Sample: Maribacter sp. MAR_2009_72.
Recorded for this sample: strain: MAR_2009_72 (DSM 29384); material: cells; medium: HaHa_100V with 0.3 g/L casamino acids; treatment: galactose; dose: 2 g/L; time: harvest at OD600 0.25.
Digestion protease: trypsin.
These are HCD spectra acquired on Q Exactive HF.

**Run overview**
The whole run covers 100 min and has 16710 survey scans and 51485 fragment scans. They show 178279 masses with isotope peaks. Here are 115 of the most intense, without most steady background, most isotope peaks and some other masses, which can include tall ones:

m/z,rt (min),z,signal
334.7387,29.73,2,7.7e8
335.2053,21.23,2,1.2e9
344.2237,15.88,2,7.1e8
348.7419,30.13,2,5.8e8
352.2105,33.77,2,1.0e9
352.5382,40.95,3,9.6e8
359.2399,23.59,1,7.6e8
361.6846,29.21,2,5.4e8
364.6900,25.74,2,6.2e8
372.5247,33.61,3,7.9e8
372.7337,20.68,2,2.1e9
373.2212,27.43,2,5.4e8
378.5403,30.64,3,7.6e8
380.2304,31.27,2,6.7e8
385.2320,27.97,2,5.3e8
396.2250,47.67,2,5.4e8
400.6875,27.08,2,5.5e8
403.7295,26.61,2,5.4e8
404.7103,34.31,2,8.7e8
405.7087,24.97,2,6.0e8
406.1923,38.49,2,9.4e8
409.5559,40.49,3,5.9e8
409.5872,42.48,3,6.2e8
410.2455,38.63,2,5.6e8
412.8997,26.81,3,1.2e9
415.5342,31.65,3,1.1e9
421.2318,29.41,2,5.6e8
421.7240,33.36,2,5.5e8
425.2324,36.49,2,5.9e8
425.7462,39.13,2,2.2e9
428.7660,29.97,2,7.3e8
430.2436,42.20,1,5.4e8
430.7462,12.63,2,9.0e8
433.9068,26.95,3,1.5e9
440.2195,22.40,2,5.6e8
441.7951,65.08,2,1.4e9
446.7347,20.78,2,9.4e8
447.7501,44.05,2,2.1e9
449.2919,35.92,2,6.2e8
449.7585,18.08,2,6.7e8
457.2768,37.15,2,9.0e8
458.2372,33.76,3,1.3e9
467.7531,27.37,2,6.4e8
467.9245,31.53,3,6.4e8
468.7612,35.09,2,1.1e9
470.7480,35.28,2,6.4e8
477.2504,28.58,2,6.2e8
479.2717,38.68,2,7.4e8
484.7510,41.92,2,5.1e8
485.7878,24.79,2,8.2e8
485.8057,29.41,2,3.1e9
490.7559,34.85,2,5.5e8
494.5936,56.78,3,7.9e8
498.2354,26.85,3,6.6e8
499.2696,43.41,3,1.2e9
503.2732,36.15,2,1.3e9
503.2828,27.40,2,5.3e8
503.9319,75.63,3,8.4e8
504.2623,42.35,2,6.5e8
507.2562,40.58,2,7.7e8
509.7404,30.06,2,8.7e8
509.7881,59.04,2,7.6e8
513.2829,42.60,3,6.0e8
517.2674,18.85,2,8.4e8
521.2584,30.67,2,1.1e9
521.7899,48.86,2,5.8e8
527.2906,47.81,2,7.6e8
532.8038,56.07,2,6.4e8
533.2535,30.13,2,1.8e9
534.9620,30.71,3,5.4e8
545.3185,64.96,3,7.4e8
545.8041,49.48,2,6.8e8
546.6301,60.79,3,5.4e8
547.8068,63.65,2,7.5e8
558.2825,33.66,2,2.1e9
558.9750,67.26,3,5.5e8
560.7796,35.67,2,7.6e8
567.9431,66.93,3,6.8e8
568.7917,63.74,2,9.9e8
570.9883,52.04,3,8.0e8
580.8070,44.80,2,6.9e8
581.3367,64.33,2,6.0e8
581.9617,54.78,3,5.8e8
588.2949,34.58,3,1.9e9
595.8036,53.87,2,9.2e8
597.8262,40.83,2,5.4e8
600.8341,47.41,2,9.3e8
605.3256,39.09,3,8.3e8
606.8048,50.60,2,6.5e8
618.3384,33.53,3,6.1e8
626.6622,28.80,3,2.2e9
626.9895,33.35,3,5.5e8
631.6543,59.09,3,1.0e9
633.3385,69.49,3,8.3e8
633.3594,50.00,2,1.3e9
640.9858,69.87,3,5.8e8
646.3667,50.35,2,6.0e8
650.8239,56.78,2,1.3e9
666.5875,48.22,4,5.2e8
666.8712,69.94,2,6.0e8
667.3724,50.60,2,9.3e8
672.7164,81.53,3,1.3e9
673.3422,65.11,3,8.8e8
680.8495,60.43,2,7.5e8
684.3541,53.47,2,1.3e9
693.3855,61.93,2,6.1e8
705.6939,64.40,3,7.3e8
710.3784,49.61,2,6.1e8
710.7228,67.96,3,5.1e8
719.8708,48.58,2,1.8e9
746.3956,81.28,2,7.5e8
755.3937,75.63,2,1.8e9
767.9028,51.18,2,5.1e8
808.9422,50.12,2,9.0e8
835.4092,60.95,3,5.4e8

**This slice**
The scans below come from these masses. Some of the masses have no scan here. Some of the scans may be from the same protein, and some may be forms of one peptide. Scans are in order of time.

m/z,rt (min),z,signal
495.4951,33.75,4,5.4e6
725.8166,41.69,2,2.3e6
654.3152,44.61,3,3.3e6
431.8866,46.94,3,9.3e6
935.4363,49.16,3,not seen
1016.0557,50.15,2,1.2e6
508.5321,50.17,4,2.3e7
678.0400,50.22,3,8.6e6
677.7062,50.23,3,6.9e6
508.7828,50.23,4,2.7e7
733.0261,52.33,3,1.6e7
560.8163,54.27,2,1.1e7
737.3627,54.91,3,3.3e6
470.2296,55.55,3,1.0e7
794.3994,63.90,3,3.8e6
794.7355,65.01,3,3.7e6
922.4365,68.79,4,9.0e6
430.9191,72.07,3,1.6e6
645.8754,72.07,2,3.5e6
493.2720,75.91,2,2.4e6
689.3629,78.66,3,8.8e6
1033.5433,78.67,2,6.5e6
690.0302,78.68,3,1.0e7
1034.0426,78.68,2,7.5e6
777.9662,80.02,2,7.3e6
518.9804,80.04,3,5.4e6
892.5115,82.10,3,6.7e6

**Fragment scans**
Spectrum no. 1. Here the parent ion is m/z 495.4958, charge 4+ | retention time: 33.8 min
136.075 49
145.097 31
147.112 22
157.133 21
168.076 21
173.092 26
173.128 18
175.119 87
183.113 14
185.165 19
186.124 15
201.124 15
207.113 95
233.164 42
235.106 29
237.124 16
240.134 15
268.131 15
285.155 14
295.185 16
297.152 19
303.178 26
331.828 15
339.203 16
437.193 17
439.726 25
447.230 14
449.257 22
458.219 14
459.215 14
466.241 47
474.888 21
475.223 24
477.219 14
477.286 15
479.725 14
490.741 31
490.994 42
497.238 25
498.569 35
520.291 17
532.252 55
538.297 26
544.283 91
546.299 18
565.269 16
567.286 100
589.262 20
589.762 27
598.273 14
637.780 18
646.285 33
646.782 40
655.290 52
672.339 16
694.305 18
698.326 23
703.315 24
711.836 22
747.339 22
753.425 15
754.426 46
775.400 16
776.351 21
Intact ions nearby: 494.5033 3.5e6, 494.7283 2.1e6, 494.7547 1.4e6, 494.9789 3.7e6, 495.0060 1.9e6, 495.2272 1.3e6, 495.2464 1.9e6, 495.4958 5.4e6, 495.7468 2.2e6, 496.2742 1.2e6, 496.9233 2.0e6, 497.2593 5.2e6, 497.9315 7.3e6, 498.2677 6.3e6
Candidate peptides:
* QGVVTAINSDDREMMRR as its M+1 isotope [0.99]
Peak assignments: {"internal-TA-CO": 145.10, "b2-H2O": 168.08, "internal-TA": 173.09, "internal-VT-CO": 173.13, "y1": 175.12, "internal-VT-H2O": 183.11, "internal-VT": 201.12, "b3-NH3": 268.13, "b3": 285.16, "y4++": 297.15, "y7+++": 331.83, "y10+++": 437.19, "y6++": 439.73, "y11+++": 474.89, "y11+++ iso1": 475.22, "p-H2O++++": 490.74, "p-NH3++++": 490.99, "y7++": 497.24, "y12+++": 498.57, "y13+++": 532.25, "b6-H2O": 538.30, "y14+++": 565.27, "y9-H2O++": 589.26, "y9-NH3++": 589.76, "y9++": 598.27, "y10-H2O++": 646.29, "y10-NH3++": 646.78, "y10++": 655.29, "y11-NH3++": 703.32, "y11++": 711.84, "y12++": 747.34}

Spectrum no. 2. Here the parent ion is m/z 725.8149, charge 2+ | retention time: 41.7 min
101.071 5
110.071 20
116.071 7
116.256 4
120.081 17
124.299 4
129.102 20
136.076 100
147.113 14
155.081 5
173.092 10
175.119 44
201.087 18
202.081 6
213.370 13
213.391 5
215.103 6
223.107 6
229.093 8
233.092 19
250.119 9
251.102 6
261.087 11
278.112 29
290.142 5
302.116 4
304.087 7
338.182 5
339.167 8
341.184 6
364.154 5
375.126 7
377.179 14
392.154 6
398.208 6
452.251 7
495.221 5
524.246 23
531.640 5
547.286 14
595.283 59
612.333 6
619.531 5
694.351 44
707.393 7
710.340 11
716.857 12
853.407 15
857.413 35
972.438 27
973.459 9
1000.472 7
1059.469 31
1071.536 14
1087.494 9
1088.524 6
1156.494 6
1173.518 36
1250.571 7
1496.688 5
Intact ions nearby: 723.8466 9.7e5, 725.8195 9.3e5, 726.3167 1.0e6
Candidate peptides:
* YNNSDYVAFSDR [0.99]
Peak assignments: {"immonium F": 120.08, "immonium Y": 136.08, "y1": 175.12, "internal-NS": 202.08, "internal-NN": 229.09, "a2": 250.12, "b2-NH3": 261.09, "b2": 278.11, "y2": 290.14, "y6-NH3++": 339.17, "b3-NH3": 375.13, "y3": 377.18, "b3": 392.15, "y4": 524.25, "y5": 595.28, "y6": 694.35, "y7": 857.41, "y8": 972.44, "y9": 1059.47, "y10-NH3": 1156.49, "y10": 1173.52}

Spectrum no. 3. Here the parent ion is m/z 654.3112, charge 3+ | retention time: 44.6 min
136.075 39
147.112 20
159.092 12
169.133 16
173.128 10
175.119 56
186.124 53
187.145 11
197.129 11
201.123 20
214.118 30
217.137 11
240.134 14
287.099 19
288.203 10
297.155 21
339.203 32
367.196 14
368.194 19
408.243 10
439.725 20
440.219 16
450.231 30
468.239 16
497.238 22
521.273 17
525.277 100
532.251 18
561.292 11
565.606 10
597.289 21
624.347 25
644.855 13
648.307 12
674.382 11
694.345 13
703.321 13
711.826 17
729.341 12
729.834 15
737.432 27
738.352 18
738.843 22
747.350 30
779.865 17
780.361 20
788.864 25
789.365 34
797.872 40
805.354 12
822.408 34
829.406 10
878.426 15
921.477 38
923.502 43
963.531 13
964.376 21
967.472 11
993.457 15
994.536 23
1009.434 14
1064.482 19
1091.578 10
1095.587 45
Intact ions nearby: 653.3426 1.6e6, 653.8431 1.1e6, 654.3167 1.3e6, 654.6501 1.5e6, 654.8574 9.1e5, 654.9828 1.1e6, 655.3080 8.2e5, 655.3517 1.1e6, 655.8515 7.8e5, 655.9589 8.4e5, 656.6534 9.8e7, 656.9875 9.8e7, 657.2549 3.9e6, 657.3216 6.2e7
Candidate peptides:
* [Gln->pyro-Glu]-QGVVTAINSDDREMMRR [0.80]
Peak assignments: {"y1": 175.12, "a3": 240.13, "y4++": 297.16, "a4": 339.20, "b4": 367.20, "y6++": 439.73, "b5-H2O": 450.23, "b5": 468.24, "y7++": 497.24, "b6-H2O": 521.27, "p-H2O+++": 648.31, "y11-NH3++": 703.32, "y11++": 711.83, "y12-H2O++": 738.35, "y12-NH3++": 738.84, "y12++": 747.35, "y13-H2O++": 788.86, "y13-NH3++": 789.37, "y13++": 797.87, "y7": 993.46}

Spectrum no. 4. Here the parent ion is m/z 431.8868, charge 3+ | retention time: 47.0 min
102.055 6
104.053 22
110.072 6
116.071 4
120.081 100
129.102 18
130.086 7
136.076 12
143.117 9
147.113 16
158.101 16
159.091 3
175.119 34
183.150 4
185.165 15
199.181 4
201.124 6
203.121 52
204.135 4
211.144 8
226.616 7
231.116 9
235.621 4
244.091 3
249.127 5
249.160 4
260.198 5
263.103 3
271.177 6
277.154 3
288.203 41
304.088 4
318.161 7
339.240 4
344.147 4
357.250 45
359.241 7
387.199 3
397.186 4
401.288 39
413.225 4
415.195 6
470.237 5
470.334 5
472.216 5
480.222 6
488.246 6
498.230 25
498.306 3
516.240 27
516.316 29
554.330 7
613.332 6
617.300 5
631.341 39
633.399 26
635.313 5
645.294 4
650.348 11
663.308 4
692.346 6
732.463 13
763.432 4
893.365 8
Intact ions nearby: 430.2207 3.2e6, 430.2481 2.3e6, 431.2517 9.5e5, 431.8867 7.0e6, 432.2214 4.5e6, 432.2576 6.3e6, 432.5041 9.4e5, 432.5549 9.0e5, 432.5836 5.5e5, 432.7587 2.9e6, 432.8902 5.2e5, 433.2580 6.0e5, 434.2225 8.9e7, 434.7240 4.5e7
Candidate peptides:
* ERETFDDLIR [0.99]
Peak assignments: {"a1": 102.06, "immonium F": 120.08, "y1": 175.12, "internal-FD": 263.10, "y2-NH3": 271.18, "y2": 288.20, "internal-DDL": 344.15, "a3": 387.20, "b3-H2O": 397.19, "y3": 401.29, "b3": 415.20, "a4": 488.25, "b4-H2O": 498.23, "y4-H2O": 498.31, "b4": 516.24, "y4": 516.32, "y5-H2O": 613.33, "y5": 631.34, "a5": 635.31, "b5-H2O": 645.29, "b5": 663.31, "b7": 893.37}

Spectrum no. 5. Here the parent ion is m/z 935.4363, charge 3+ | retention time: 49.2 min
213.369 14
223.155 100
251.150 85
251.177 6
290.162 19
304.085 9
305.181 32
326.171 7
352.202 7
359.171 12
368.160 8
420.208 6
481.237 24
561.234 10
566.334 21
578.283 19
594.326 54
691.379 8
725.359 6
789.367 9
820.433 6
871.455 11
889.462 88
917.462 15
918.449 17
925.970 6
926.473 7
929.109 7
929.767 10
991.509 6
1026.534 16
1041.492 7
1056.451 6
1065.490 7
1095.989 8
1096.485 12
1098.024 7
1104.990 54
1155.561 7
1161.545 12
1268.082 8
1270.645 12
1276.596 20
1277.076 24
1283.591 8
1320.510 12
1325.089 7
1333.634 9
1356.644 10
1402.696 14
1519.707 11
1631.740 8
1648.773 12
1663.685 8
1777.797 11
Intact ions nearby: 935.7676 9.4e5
Candidate peptides:
* HITELPFNSDEYSNEHPTLSADGTK as its M+2 isotope [0.99]
Peak assignments: {"a2": 223.16, "b2": 251.15, "y3": 305.18, "b3": 352.20, "internal-PFN": 359.17, "y4": 420.21, "b4": 481.24, "internal-PFNSD": 561.23, "a5": 566.33, "y6": 578.28, "b5": 594.33, "b6": 691.38, "b7-H2O": 820.43, "y9-H2O": 871.46, "y9": 889.46, "p-NH3+++": 929.11, "y10": 1026.53, "b18++": 1056.45, "y20-H2O++": 1095.99, "y20-NH3++": 1096.49, "y20++": 1104.99, "y11": 1155.56, "y21++": 1161.55, "y23-NH3++": 1268.08, "y23++": 1276.60, "b11": 1283.59, "y13": 1356.64, "y14": 1519.71, "y15-NH3": 1631.74, "y15": 1648.77}

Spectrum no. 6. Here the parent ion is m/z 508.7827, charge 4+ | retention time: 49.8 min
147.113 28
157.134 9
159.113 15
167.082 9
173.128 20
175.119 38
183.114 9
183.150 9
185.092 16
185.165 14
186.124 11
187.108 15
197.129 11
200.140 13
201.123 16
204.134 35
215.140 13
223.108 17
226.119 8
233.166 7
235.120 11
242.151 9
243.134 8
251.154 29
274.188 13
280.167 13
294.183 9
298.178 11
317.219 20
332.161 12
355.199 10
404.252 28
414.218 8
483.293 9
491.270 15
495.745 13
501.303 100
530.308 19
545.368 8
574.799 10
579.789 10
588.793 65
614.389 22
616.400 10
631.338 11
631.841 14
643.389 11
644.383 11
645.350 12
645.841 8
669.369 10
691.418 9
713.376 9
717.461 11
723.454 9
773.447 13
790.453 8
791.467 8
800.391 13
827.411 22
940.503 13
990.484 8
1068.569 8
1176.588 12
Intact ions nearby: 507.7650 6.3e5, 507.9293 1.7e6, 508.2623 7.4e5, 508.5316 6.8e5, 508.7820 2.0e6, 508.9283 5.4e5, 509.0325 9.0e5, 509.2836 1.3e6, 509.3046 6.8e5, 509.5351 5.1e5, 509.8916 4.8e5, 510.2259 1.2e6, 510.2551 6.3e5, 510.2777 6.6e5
Candidate peptides:
* VSYPIHHIDNIQLPSIGK as its M+1 isotope [0.98]
Peak assignments: {"y1": 147.11, "y3++": 159.11, "internal-PS-H2O": 167.08, "internal-SI-CO": 173.13, "internal-SI-H2O": 183.11, "internal-PS": 185.09, "y2-H2O": 186.12, "b2": 187.11, "internal-SI": 201.12, "y2": 204.13, "y5-H2O++": 242.15, "y5++": 251.15, "internal-LPS-H2O": 280.17, "internal-LPS": 298.18, "y3": 317.22, "b3-H2O": 332.16, "internal-PSIG": 355.20, "y4": 404.25, "y5-H2O": 483.29, "y13+++": 491.27, "y5": 501.30, "b10-H2O++": 579.79, "b10++": 588.79, "y6": 614.39, "internal-PIHHID": 713.38, "b10": 1176.59}

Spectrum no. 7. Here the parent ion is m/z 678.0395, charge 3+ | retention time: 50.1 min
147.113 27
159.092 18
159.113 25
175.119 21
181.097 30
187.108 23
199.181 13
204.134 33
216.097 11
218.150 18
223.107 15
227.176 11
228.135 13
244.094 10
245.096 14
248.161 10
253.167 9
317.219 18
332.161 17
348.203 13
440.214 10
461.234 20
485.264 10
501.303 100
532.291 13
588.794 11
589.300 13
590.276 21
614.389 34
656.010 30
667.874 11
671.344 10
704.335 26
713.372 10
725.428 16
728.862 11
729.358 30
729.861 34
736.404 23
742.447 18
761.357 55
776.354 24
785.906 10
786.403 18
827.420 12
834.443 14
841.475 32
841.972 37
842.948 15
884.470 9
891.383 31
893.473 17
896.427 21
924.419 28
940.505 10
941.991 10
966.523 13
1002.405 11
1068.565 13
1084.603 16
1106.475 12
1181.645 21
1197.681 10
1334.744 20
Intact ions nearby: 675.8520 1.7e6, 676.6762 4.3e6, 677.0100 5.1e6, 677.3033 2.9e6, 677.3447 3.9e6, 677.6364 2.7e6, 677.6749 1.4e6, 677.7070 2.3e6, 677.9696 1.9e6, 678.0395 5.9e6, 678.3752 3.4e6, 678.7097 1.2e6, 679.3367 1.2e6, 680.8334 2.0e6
Candidate peptides:
* VSYPIHHIDNIQLPSIGK as its M+1 isotope [0.99]
Peak assignments: {"y1": 147.11, "y3++": 159.11, "b2": 187.11, "y2": 204.13, "y3": 317.22, "b3-H2O": 332.16, "internal-PIH": 348.20, "internal-PIHH": 485.26, "y5": 501.30, "b10++": 588.79, "b10++ iso1": 589.30, "y6": 614.39, "y12++": 667.87, "internal-PIHHID": 713.37, "y13++": 736.40, "y7": 742.45, "y15++": 841.48, "y15++ iso1": 841.97, "y17++": 966.52, "y10": 1084.60, "y11": 1197.68, "y12": 1334.74}

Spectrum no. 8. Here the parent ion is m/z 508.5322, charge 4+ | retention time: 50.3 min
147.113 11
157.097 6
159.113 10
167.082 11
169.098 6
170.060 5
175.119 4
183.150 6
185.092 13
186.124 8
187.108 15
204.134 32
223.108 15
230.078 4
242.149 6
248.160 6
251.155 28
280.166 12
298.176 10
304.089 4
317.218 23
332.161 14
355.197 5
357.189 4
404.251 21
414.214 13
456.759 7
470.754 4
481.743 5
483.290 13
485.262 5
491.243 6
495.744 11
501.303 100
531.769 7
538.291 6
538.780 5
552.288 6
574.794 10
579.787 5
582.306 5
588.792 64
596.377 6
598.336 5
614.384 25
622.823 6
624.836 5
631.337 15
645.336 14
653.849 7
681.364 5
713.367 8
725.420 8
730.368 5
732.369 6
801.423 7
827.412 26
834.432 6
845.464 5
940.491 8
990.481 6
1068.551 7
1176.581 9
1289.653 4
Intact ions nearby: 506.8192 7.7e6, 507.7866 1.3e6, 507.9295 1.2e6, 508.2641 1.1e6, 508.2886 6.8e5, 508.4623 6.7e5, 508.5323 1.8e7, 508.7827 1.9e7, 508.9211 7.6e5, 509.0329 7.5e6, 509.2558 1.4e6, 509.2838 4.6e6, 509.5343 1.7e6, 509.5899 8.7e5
Candidate peptides:
* VSYPIHHIDNIQLPSIGK [0.99]
Peak assignments: {"y1": 147.11, "internal-PS-CO": 157.10, "y3++": 159.11, "internal-PS-H2O": 167.08, "b2-H2O": 169.10, "internal-PS": 185.09, "y2-H2O": 186.12, "b2": 187.11, "y2": 204.13, "internal-DN": 230.08, "y5-H2O++": 242.15, "y5++": 251.16, "internal-LPS-H2O": 280.17, "internal-LPS": 298.18, "y3": 317.22, "b3-H2O": 332.16, "internal-PSIG": 355.20, "y4": 404.25, "y5-H2O": 483.29, "internal-PIHH": 485.26, "y5": 501.30, "b9++": 531.77, "b10-H2O++": 579.79, "b10++": 588.79, "y6-H2O": 596.38, "y6": 614.38, "b11++": 645.34, "y7-NH3": 725.42, "b7": 834.43, "b10": 1176.58, "b11": 1289.65}

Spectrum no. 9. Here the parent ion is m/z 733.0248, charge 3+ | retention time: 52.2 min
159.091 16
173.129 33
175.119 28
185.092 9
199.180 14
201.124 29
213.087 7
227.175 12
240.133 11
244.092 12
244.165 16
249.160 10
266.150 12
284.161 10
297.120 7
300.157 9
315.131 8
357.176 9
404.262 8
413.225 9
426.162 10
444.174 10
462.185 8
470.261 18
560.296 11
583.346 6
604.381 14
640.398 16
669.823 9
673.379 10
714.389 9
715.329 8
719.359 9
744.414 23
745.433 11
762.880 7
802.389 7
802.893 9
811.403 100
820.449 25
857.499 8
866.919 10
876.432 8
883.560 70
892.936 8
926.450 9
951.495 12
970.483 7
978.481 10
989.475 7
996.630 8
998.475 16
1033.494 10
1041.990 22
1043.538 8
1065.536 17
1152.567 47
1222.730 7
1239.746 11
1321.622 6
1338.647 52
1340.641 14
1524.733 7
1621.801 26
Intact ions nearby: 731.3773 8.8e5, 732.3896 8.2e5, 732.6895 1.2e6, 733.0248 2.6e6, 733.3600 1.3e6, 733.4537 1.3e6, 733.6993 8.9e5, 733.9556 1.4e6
Candidate peptides:
* ISGSTEPSVWSNMSESLTKR as its M+1 isotope [0.99]
Peak assignments: {"immonium W": 159.09, "a2": 173.13, "y1": 175.12, "internal-PS": 185.09, "b2": 201.12, "b3-H2O": 240.13, "internal-PSV-H2O": 266.15, "internal-PSV": 284.16, "y3": 404.26, "y5": 604.38, "y11++": 669.82, "y12++": 719.36, "y13++": 762.88, "y14-NH3++": 802.89, "y14++": 811.40, "y7": 820.45, "y15-H2O++": 866.92, "y16++": 926.45, "y8": 951.50, "y18-H2O++": 989.48, "y18++": 998.48, "y19++": 1041.99, "y9": 1065.54, "y10": 1152.57, "y11-NH3": 1321.62, "y11": 1338.65, "y14": 1621.80}

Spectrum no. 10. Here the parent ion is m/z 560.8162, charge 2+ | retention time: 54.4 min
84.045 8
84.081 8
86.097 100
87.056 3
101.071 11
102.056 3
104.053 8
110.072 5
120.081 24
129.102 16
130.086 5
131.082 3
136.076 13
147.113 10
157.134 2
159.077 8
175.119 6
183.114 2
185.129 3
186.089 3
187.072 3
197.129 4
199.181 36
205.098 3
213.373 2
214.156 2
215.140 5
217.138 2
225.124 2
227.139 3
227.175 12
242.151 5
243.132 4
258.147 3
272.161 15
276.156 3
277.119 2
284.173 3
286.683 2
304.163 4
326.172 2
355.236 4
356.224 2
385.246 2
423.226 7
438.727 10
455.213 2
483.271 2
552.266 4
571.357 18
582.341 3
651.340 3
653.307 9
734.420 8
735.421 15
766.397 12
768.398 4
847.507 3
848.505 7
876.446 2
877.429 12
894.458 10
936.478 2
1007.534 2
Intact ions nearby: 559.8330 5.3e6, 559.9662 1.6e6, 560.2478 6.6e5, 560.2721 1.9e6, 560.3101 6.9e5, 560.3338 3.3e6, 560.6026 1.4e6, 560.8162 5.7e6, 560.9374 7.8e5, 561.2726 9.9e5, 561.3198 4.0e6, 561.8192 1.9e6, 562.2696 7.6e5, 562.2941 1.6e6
Candidate peptides:
* LLQLTEFEK [0.99]
Peak assignments: {"immonium E-H2O": 84.05, "immonium K-NH3": 84.08, "immonium L/I": 86.10, "immonium Q": 101.07, "immonium E": 102.06, "immonium F": 120.08, "y1-H2O": 129.10, "y1-NH3": 130.09, "y1": 147.11, "internal-LT-H2O": 197.13, "a2": 199.18, "internal-LQ-CO": 214.16, "internal-LT": 215.14, "b2": 227.18, "internal-LQ": 242.15, "y2-H2O": 258.15, "y2": 276.16, "internal-EF": 277.12, "b3": 355.24, "y3": 423.23, "y7-H2O++": 438.73, "y4": 552.27, "y6": 766.40, "y7-H2O": 876.45, "y7-NH3": 877.43, "y7": 894.46, "y8": 1007.53}
Probably co-isolated: SALLYPLSVR, 2+, precursor 559.83. Ions: b2 159.08, y1 175.12, b3 272.16, b4 385.25, y5 571.36, y6 734.42, y7 847.51

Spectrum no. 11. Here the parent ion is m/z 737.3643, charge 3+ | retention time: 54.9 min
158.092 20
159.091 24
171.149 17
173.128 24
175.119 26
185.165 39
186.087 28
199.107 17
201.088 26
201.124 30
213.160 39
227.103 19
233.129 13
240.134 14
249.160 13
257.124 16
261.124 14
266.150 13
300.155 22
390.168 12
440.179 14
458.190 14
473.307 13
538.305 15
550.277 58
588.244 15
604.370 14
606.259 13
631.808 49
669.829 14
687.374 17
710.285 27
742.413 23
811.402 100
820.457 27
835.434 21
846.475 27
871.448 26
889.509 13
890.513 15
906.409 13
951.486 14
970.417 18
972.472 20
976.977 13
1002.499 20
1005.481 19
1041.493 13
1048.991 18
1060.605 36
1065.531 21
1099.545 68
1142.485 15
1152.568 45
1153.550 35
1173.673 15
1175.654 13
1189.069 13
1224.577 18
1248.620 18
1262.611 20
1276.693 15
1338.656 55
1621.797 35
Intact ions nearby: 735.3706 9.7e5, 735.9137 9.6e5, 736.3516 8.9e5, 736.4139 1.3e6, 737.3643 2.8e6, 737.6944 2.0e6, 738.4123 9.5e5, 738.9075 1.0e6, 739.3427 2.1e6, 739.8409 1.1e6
Candidate peptides:
* ISGSTE[Methyl]PSVWSNMSESLTKR [0.85]
Peak assignments: {"y1-NH3": 158.09, "immonium W": 159.09, "a2": 173.13, "y1": 175.12, "b2": 201.12, "b3-H2O": 240.13, "y5": 604.37, "y11++": 669.83, "y14++": 811.40, "y7": 820.46, "y8": 951.49, "y17++": 976.98, "y18++": 1005.48, "y19++": 1048.99, "y9": 1065.53, "y10": 1152.57, "y11": 1338.66, "y14": 1621.80}

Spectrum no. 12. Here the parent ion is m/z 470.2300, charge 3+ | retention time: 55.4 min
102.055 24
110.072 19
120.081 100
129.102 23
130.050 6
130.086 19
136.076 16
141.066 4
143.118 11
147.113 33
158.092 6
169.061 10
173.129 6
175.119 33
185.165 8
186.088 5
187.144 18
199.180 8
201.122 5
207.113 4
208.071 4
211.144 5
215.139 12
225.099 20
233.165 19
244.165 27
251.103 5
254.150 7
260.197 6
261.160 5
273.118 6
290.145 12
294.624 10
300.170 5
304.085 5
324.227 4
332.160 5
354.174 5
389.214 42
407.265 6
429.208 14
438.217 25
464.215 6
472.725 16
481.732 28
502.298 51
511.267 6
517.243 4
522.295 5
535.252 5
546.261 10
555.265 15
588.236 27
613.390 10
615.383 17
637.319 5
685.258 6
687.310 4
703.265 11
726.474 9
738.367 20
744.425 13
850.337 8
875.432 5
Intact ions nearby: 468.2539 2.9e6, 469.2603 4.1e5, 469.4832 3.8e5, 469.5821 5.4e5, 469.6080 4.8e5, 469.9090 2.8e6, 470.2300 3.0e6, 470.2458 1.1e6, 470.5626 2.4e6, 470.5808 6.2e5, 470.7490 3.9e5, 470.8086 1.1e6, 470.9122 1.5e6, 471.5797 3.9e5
Candidate peptides:
* EGLFSHTDDFIK [0.99]
Source protein: Cell shape-determining protein (CJ263_08510, A0A223V4M8, Maribacter cobaltidurans)
Peak assignments: {"a1": 102.06, "immonium H": 110.07, "immonium F": 120.08, "y1-H2O": 129.10, "y1-NH3": 130.09, "y1": 147.11, "b2-H2O": 169.06, "internal-SH": 225.10, "internal-LF-CO": 233.17, "y2": 260.20, "internal-LF": 261.16, "y3": 407.27, "b4-H2O": 429.21, "y7++": 438.22, "y8-H2O++": 472.73, "y8++": 481.73, "y4": 522.30, "y9-H2O++": 546.26, "y9++": 555.27, "y5": 637.32, "y6": 738.37, "y7": 875.43}
Probably co-isolated: YSVNAEELLVDR, 3+, precursor 469.91. Ions: y1 175.12, b2 251.10, y2 290.15, y3 389.21, b4 464.22, y4 502.30, b5 535.25, y5 615.38, y6 744.43

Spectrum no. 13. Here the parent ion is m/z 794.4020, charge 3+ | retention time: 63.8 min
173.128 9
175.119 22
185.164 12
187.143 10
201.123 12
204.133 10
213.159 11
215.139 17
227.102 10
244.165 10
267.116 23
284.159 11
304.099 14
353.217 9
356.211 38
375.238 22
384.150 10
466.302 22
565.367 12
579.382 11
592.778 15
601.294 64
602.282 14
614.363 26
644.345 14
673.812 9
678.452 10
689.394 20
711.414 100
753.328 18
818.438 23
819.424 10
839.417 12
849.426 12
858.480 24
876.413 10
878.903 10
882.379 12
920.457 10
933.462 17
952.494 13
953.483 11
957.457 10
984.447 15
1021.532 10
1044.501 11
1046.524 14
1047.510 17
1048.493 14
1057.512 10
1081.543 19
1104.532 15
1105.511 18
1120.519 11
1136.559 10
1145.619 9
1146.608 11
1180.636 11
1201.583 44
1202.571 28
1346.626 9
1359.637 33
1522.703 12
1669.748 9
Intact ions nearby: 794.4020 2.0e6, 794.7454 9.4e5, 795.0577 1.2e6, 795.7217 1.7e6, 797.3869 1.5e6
Candidate peptides:
* FFRPGYAIEYDYFPPTQLR as its M+1 isotope [0.99]
Peak assignments: {"y1": 175.12, "y6++": 356.21, "y5": 614.36, "y6": 711.41, "b12-NH3++": 753.33, "b7": 839.42, "y7": 858.48, "b8": 952.49, "y8": 1021.53, "b9": 1081.54, "y9": 1136.56, "b11": 1359.64, "b12": 1522.70, "b13": 1669.75}

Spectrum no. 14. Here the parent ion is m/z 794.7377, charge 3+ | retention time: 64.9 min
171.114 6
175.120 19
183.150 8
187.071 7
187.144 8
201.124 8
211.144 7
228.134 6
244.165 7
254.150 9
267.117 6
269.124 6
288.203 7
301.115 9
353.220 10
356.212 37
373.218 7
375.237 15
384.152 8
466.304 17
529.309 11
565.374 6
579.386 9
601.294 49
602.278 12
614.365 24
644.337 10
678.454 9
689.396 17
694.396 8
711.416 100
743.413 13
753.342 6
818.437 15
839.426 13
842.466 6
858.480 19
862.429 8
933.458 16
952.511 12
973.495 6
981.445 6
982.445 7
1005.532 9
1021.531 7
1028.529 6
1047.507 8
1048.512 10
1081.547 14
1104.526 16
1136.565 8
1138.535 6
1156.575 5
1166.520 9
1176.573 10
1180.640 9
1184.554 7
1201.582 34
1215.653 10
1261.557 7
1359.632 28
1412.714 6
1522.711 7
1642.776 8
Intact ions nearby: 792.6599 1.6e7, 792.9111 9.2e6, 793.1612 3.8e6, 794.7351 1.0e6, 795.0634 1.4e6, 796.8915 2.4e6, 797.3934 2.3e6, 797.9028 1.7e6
Candidate peptides:
* FFRPGYAIEYDYFPPTQLR as its M+2 isotope [0.99]
Peak assignments: {"y1": 175.12, "y2": 288.20, "y6++": 356.21, "y5": 614.37, "y6-NH3": 694.40, "y6": 711.42, "b12-NH3++": 753.34, "b7": 839.43, "y7": 858.48, "b8": 952.51, "y8": 1021.53, "b9": 1081.55, "y9": 1136.57, "b11": 1359.63, "b12": 1522.71}

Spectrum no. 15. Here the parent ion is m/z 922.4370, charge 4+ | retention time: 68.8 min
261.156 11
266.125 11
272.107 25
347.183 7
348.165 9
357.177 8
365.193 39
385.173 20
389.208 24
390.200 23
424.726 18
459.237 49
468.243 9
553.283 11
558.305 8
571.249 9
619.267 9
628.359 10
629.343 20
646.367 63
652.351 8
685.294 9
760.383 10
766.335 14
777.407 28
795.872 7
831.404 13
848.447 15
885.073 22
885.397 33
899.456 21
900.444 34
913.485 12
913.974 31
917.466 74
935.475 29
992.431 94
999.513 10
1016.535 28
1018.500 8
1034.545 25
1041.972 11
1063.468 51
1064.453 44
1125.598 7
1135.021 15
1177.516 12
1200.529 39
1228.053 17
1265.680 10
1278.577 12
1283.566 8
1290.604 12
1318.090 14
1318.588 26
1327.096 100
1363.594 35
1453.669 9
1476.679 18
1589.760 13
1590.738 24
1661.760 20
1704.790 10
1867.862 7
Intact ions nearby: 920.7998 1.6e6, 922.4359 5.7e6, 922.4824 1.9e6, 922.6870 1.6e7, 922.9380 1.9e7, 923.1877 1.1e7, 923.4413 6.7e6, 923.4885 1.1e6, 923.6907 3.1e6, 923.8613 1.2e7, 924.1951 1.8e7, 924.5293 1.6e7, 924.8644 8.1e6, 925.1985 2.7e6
Candidate peptides:
* QHVPLAMASVPTGEWNTYDIIYHAPEFNDEGGK [0.99]
Peak assignments: {"y3": 261.16, "b2": 266.13, "b3-H2O": 347.18, "b3-NH3": 348.17, "b3": 365.19, "internal-PTGE": 385.17, "b7++": 389.21, "y4": 390.20, "b8++": 424.73, "b9-H2O++": 459.24, "b9++": 468.24, "b5-NH3": 558.31, "internal-PTGEW": 571.25, "y6": 619.27, "b6-H2O": 628.36, "b6-NH3": 629.34, "b6": 646.37, "internal-PTGEWN": 685.29, "b7-NH3": 760.38, "y7": 766.34, "b7": 777.41, "b8": 848.45, "y23+++": 885.07, "b9-H2O": 917.47, "b9": 935.48, "y9": 992.43, "b10-H2O": 1016.54, "b10": 1034.55, "y18++": 1041.97, "y10": 1063.47, "y19++": 1135.02, "y11": 1200.53, "y21++": 1228.05, "y22++": 1278.58, "y23-H2O++": 1318.09, "y23-NH3++": 1318.59, "y23++": 1327.10, "y12": 1363.59, "y13": 1476.68, "y14": 1589.76, "y30++": 1661.76, "y15": 1704.79, "y16": 1867.86}

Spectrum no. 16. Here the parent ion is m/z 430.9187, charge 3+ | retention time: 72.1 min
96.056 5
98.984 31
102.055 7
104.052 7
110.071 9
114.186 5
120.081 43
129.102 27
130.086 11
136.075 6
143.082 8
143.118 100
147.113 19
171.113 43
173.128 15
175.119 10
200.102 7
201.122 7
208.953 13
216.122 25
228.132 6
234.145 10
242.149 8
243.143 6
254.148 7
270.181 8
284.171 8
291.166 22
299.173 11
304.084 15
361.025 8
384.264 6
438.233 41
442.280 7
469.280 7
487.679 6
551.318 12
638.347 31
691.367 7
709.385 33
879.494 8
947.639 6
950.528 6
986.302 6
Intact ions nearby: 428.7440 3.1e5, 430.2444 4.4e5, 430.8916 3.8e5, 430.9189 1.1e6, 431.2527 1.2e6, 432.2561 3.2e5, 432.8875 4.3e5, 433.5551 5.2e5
Candidate peptides:
* GIVAAGIASLFGSK [0.99]
Source protein: Cell shape-determining protein (CJ263_08510, A0A223V4M8, Maribacter cobaltidurans)
Peak assignments: {"immonium F": 120.08, "y1-H2O": 129.10, "y1-NH3": 130.09, "internal-AA": 143.08, "a2": 143.12, "y1": 147.11, "b2": 171.11, "internal-SL-CO": 173.13, "internal-AAG": 200.10, "internal-SL": 201.12, "y2": 234.15, "internal-VAA": 242.15, "b3": 270.18, "y3": 291.17, "internal-VAAG": 299.17, "y4": 438.23, "b6": 469.28, "y5": 551.32, "y6": 638.35, "y7": 709.39, "y9": 879.49, "y10": 950.53}

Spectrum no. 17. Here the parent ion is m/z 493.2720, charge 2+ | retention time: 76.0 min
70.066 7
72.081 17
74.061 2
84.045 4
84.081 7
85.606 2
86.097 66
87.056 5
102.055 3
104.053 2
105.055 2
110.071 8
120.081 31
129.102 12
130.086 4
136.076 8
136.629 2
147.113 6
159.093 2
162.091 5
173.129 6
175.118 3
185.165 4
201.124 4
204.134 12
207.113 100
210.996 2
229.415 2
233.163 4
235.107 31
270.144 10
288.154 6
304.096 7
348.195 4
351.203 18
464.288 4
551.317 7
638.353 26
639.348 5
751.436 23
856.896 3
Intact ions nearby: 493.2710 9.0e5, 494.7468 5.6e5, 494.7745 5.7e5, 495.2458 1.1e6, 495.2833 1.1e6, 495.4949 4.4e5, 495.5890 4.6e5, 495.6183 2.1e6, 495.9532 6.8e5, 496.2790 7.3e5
Candidate peptides:
* YAISKFEK [0.95]
Source protein: Cell shape-determining protein (CJ263_08510, A0A223V4M8, Maribacter cobaltidurans)
Peak assignments: {"immonium E-H2O": 84.05, "immonium K-NH3": 84.08, "immonium L/I": 86.10, "immonium E": 102.06, "immonium F": 120.08, "y1-H2O": 129.10, "y1-NH3": 130.09, "immonium Y": 136.08, "y1": 147.11, "internal-IS-CO": 173.13, "internal-IS": 201.12, "a2": 207.11, "b2": 235.11, "b3": 348.20, "y4": 551.32, "y5": 638.35, "y6": 751.44}

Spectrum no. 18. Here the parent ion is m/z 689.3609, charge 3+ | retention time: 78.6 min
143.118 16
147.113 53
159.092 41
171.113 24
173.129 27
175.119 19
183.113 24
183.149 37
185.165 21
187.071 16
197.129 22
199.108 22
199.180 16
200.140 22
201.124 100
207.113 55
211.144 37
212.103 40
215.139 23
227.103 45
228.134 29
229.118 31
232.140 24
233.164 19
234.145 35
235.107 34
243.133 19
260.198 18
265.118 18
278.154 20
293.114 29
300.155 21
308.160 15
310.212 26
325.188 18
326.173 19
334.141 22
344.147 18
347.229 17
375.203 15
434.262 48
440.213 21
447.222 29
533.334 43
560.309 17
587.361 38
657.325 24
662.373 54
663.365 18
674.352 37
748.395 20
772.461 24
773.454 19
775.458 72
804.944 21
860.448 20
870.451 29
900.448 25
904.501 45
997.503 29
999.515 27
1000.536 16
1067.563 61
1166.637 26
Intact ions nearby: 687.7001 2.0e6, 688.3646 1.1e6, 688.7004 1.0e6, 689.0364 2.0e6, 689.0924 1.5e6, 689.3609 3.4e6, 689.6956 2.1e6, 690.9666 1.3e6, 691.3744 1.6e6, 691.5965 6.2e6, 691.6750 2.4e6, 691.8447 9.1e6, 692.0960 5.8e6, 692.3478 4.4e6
Candidate peptides:
* LGEFINPEVYELEVSISK [0.99]
Peak assignments: {"a2": 143.12, "y1": 147.11, "b2": 171.11, "y2": 234.15, "b3": 300.16, "internal-PEV-H2O": 308.16, "internal-INP": 325.19, "internal-PEV": 326.17, "internal-GEF": 334.14, "y3": 347.23, "internal-FIN": 375.20, "y4": 434.26, "internal-NPEV": 440.21, "b4": 447.22, "y5": 533.33, "b5": 560.31, "b6-NH3": 657.33, "y6": 662.37, "b6": 674.35, "y7": 775.46, "b8": 900.45, "y8": 904.50, "b9": 999.52, "y9": 1067.56, "y10": 1166.64}

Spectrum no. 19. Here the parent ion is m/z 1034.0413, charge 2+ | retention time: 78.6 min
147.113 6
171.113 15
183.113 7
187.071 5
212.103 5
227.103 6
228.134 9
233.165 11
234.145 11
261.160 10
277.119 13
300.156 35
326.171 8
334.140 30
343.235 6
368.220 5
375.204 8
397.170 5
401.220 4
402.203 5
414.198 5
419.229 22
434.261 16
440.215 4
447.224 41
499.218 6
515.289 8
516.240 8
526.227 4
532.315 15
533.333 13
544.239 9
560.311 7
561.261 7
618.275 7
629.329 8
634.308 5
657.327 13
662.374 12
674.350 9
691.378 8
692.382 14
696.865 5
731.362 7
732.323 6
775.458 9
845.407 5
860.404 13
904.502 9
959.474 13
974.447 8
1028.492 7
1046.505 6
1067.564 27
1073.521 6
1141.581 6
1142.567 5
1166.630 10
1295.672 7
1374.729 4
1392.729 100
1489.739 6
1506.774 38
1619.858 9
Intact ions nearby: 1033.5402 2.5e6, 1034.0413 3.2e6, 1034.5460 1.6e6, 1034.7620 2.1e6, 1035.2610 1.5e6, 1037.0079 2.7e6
Candidate peptides:
* LGEFINPEVYELEVSISK as its M+1 isotope [0.99]
Peak assignments: {"y1": 147.11, "b2": 171.11, "internal-GE": 187.07, "internal-NP": 212.10, "internal-PE": 227.10, "internal-IN": 228.13, "internal-FI-CO": 233.17, "y2": 234.15, "internal-FI": 261.16, "internal-EF": 277.12, "b3": 300.16, "internal-PEV": 326.17, "internal-GEF": 334.14, "internal-FIN": 375.20, "a4": 419.23, "y4": 434.26, "internal-NPEV": 440.22, "b4": 447.22, "a5": 532.32, "y5": 533.33, "b5": 560.31, "internal-PEVYE": 618.28, "b6-NH3": 657.33, "y6": 662.37, "b6": 674.35, "y12++": 696.87, "internal-PEVYEL": 731.36, "y7": 775.46, "y8": 904.50, "y9": 1067.56, "y10": 1166.63, "y11": 1295.67, "y12-H2O": 1374.73, "y12": 1392.73, "y13-NH3": 1489.74, "y13": 1506.77, "y14": 1619.86}

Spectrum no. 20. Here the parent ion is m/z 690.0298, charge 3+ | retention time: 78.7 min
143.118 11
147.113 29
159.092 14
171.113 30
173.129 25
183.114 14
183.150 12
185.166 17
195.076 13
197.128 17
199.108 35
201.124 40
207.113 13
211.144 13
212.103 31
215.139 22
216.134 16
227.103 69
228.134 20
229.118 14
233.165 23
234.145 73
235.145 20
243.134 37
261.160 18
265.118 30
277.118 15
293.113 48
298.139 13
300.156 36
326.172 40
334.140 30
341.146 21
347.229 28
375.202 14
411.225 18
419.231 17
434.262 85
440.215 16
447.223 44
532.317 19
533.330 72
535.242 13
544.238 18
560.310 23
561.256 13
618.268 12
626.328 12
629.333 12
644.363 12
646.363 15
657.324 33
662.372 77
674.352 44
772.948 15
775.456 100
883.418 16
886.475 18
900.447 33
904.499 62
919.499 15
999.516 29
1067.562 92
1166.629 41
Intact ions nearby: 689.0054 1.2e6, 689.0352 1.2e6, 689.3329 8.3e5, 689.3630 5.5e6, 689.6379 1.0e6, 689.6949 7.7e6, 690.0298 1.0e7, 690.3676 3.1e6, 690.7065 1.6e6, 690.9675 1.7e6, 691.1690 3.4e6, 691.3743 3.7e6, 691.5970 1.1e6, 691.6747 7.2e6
Candidate peptides:
* LGEFINPEVYELEVSISK as its M+2 isotope [0.99]
Peak assignments: {"a2": 143.12, "y1": 147.11, "b2": 171.11, "internal-SI-CO": 173.13, "internal-SI-H2O": 183.11, "internal-PE-CO": 199.11, "internal-SI": 201.12, "internal-NP": 212.10, "internal-EL-CO": 215.14, "y2-H2O": 216.13, "internal-PE": 227.10, "internal-IN": 228.13, "internal-EV": 229.12, "internal-FI-CO": 233.17, "y2": 234.15, "internal-EL": 243.13, "internal-FI": 261.16, "internal-YE-CO": 265.12, "internal-EF": 277.12, "internal-YE": 293.11, "b3": 300.16, "internal-PEV": 326.17, "internal-GEF": 334.14, "internal-NPE": 341.15, "y3": 347.23, "internal-FIN": 375.20, "a4": 419.23, "y4": 434.26, "internal-NPEV": 440.22, "b4": 447.22, "a5": 532.32, "y5": 533.33, "internal-YELE": 535.24, "b5": 560.31, "y6-H2O": 644.36, "b6-NH3": 657.32, "y6": 662.37, "b6": 674.35, "y7": 775.46, "b8-NH3": 883.42, "b8": 900.45, "y8": 904.50, "b9": 999.52, "y9": 1067.56, "y10": 1166.63}

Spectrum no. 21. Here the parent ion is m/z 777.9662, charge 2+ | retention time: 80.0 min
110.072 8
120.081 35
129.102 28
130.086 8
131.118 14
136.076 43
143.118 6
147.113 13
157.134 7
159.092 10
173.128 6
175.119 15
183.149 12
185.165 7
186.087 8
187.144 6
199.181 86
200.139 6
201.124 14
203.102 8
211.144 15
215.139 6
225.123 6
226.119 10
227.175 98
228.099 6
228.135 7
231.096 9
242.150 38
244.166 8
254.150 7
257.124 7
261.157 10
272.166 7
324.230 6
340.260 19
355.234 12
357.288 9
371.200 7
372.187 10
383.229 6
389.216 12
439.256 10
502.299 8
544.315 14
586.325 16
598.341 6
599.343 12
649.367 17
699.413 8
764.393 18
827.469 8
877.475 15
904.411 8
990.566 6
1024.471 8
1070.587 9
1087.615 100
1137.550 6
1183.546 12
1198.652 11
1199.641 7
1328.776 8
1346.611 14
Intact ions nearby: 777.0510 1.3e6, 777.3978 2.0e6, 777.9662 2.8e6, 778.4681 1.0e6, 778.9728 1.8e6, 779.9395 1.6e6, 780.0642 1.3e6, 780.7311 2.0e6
Candidate peptides:
* IILQPLIDFIQNK [0.99]
Peak assignments: {"immonium F": 120.08, "y1-H2O": 129.10, "y1-NH3": 130.09, "y1": 147.11, "internal-PL-CO": 183.15, "a2": 199.18, "internal-PL": 211.14, "internal-QP": 226.12, "b2": 227.18, "internal-LQ": 242.15, "y2": 261.16, "internal-PLI": 324.23, "b3": 340.26, "internal-ILQ": 355.23, "y3-NH3": 372.19, "y3": 389.22, "internal-PLID": 439.26, "y4": 502.30, "y9++": 544.32, "internal-PLIDF": 586.33, "y10-H2O++": 599.34, "y5": 649.37, "internal-PLIDFI": 699.41, "y6": 764.39, "y7": 877.48, "y8": 990.57, "y9-NH3": 1070.59, "y9": 1087.62, "y10-NH3": 1198.65}

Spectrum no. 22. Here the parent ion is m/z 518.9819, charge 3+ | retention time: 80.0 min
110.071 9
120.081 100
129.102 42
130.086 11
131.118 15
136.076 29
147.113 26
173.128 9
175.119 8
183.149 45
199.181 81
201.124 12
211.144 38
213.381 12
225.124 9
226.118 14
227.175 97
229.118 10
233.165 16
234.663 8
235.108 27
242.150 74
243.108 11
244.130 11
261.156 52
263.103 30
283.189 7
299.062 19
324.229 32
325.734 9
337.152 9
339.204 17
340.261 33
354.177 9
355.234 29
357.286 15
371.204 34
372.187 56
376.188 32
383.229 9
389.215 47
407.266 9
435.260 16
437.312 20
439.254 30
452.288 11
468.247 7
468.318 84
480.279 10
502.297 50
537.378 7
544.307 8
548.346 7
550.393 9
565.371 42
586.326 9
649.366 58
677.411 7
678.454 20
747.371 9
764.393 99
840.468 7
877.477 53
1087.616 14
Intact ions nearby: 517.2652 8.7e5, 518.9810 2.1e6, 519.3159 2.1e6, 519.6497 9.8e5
The same neutral mass as scan 21, at another charge and at about the same time. The peaks in common include scan 21's y2, y3, y4, y5, y6, y7, y9 and y9++.
Candidate peptides:
* IILQPLIDFIQNK [0.99]
Peak assignments: {"immonium F": 120.08, "y1-H2O": 129.10, "y1-NH3": 130.09, "y1": 147.11, "internal-PL-CO": 183.15, "a2": 199.18, "internal-ID-CO": 201.12, "internal-PL": 211.14, "internal-QP": 226.12, "b2": 227.18, "internal-ID": 229.12, "internal-DF-CO": 235.11, "internal-LQ": 242.15, "internal-QN": 243.11, "y2-NH3": 244.13, "y2": 261.16, "internal-DF": 263.10, "internal-PLI": 324.23, "internal-LQP": 339.20, "b3": 340.26, "internal-ILQ": 355.23, "y3-H2O": 371.20, "y3-NH3": 372.19, "internal-IDF": 376.19, "y3": 389.22, "internal-PLID": 439.25, "internal-ILQP": 452.29, "b4": 468.32, "y4": 502.30, "a5": 537.38, "y9++": 544.31, "b5-NH3": 548.35, "b5": 565.37, "internal-PLIDF": 586.33, "y5": 649.37, "b6": 678.45, "y6-NH3": 747.37, "y6": 764.39, "y7": 877.48, "y9": 1087.62}

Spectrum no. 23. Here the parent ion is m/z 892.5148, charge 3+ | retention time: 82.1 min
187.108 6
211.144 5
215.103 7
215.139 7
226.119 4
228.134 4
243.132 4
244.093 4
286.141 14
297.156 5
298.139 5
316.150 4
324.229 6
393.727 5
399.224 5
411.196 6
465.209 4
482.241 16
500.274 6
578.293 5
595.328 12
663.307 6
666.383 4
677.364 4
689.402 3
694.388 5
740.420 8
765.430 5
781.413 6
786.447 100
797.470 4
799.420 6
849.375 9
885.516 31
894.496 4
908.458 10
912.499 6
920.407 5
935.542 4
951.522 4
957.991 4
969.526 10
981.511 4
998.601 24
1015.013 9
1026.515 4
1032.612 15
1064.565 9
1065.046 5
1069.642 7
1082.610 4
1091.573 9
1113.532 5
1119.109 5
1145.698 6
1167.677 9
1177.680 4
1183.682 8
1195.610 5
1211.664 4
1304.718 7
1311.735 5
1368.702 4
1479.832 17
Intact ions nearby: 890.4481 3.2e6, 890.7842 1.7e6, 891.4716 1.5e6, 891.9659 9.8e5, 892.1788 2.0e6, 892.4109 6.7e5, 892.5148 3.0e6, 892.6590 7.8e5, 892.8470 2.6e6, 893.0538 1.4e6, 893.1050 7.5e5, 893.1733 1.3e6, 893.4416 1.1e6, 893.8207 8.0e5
Candidate peptides:
* DVALTLEGLGILPAGANALVPSQIVSR as its M+1 isotope [0.99]
Peak assignments: {"a2": 187.11, "internal-LP": 211.14, "b2": 215.10, "internal-LT": 215.14, "internal-PAG": 226.12, "internal-GLG": 228.13, "internal-LE": 243.13, "b3": 286.14, "internal-PAGA": 297.16, "internal-ILP": 324.23, "y7++": 393.73, "b4": 399.22, "b5": 500.27, "y6": 689.40, "y15++": 740.42, "b8-H2O": 781.41, "y7": 786.45, "b8": 799.42, "y8": 885.52, "b9-H2O": 894.50, "b9": 912.50, "b10-H2O": 951.52, "b10": 969.53, "y9": 998.60, "y10": 1069.64, "b11": 1082.61, "b12-H2O": 1177.68, "y11": 1183.68, "y13": 1311.74, "y15": 1479.83}

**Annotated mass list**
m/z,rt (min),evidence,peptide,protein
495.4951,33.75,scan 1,QGVVTAINSDDREMMRR as its M+1 isotope,-
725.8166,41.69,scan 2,YNNSDYVAFSDR,-
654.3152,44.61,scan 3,[Gln->pyro-Glu]-QGVVTAINSDDREMMRR (uncertain),-
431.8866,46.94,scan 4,ERETFDDLIR,-
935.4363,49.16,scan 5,HITELPFNSDEYSNEHPTLSADGTK as its M+2 isotope,-
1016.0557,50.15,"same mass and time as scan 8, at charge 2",VSYPIHHIDNIQLPSIGK,-
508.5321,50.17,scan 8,VSYPIHHIDNIQLPSIGK,-
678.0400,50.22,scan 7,VSYPIHHIDNIQLPSIGK as its M+1 isotope,-
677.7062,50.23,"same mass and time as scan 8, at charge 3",VSYPIHHIDNIQLPSIGK,-
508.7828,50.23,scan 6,VSYPIHHIDNIQLPSIGK as its M+1 isotope,-
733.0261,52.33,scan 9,ISGSTEPSVWSNMSESLTKR as its M+1 isotope,-
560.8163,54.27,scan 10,LLQLTEFEK,-
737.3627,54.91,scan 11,ISGSTE[Methyl]PSVWSNMSESLTKR,-
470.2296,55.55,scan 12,EGLFSHTDDFIK,Cell shape-determining protein (A0A223V4M8)
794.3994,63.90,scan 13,FFRPGYAIEYDYFPPTQLR as its M+1 isotope,-
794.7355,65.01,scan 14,FFRPGYAIEYDYFPPTQLR as its M+2 isotope,-
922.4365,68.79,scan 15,QHVPLAMASVPTGEWNTYDIIYHAPEFNDEGGK,-
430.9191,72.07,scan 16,GIVAAGIASLFGSK,Cell shape-determining protein (A0A223V4M8)
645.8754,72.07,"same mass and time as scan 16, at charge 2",GIVAAGIASLFGSK,Cell shape-determining protein (A0A223V4M8)
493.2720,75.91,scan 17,YAISKFEK,Cell shape-determining protein (A0A223V4M8)
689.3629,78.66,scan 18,LGEFINPEVYELEVSISK,-
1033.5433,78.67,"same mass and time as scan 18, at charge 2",LGEFINPEVYELEVSISK,-
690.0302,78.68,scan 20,LGEFINPEVYELEVSISK as its M+2 isotope,-
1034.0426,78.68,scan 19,LGEFINPEVYELEVSISK as its M+1 isotope,-
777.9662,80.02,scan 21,IILQPLIDFIQNK,-
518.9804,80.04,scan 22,IILQPLIDFIQNK,-
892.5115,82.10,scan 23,DVALTLEGLGILPAGANALVPSQIVSR as its M+1 isotope,-

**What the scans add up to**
- Scans 12, 16 and 17: 3 peptides of Cell shape-determining protein (CJ263_08510, A0A223V4M8, Maribacter cobaltidurans). These scans cover residues 351-364, 489-496 and 521-532 of its 622 residues.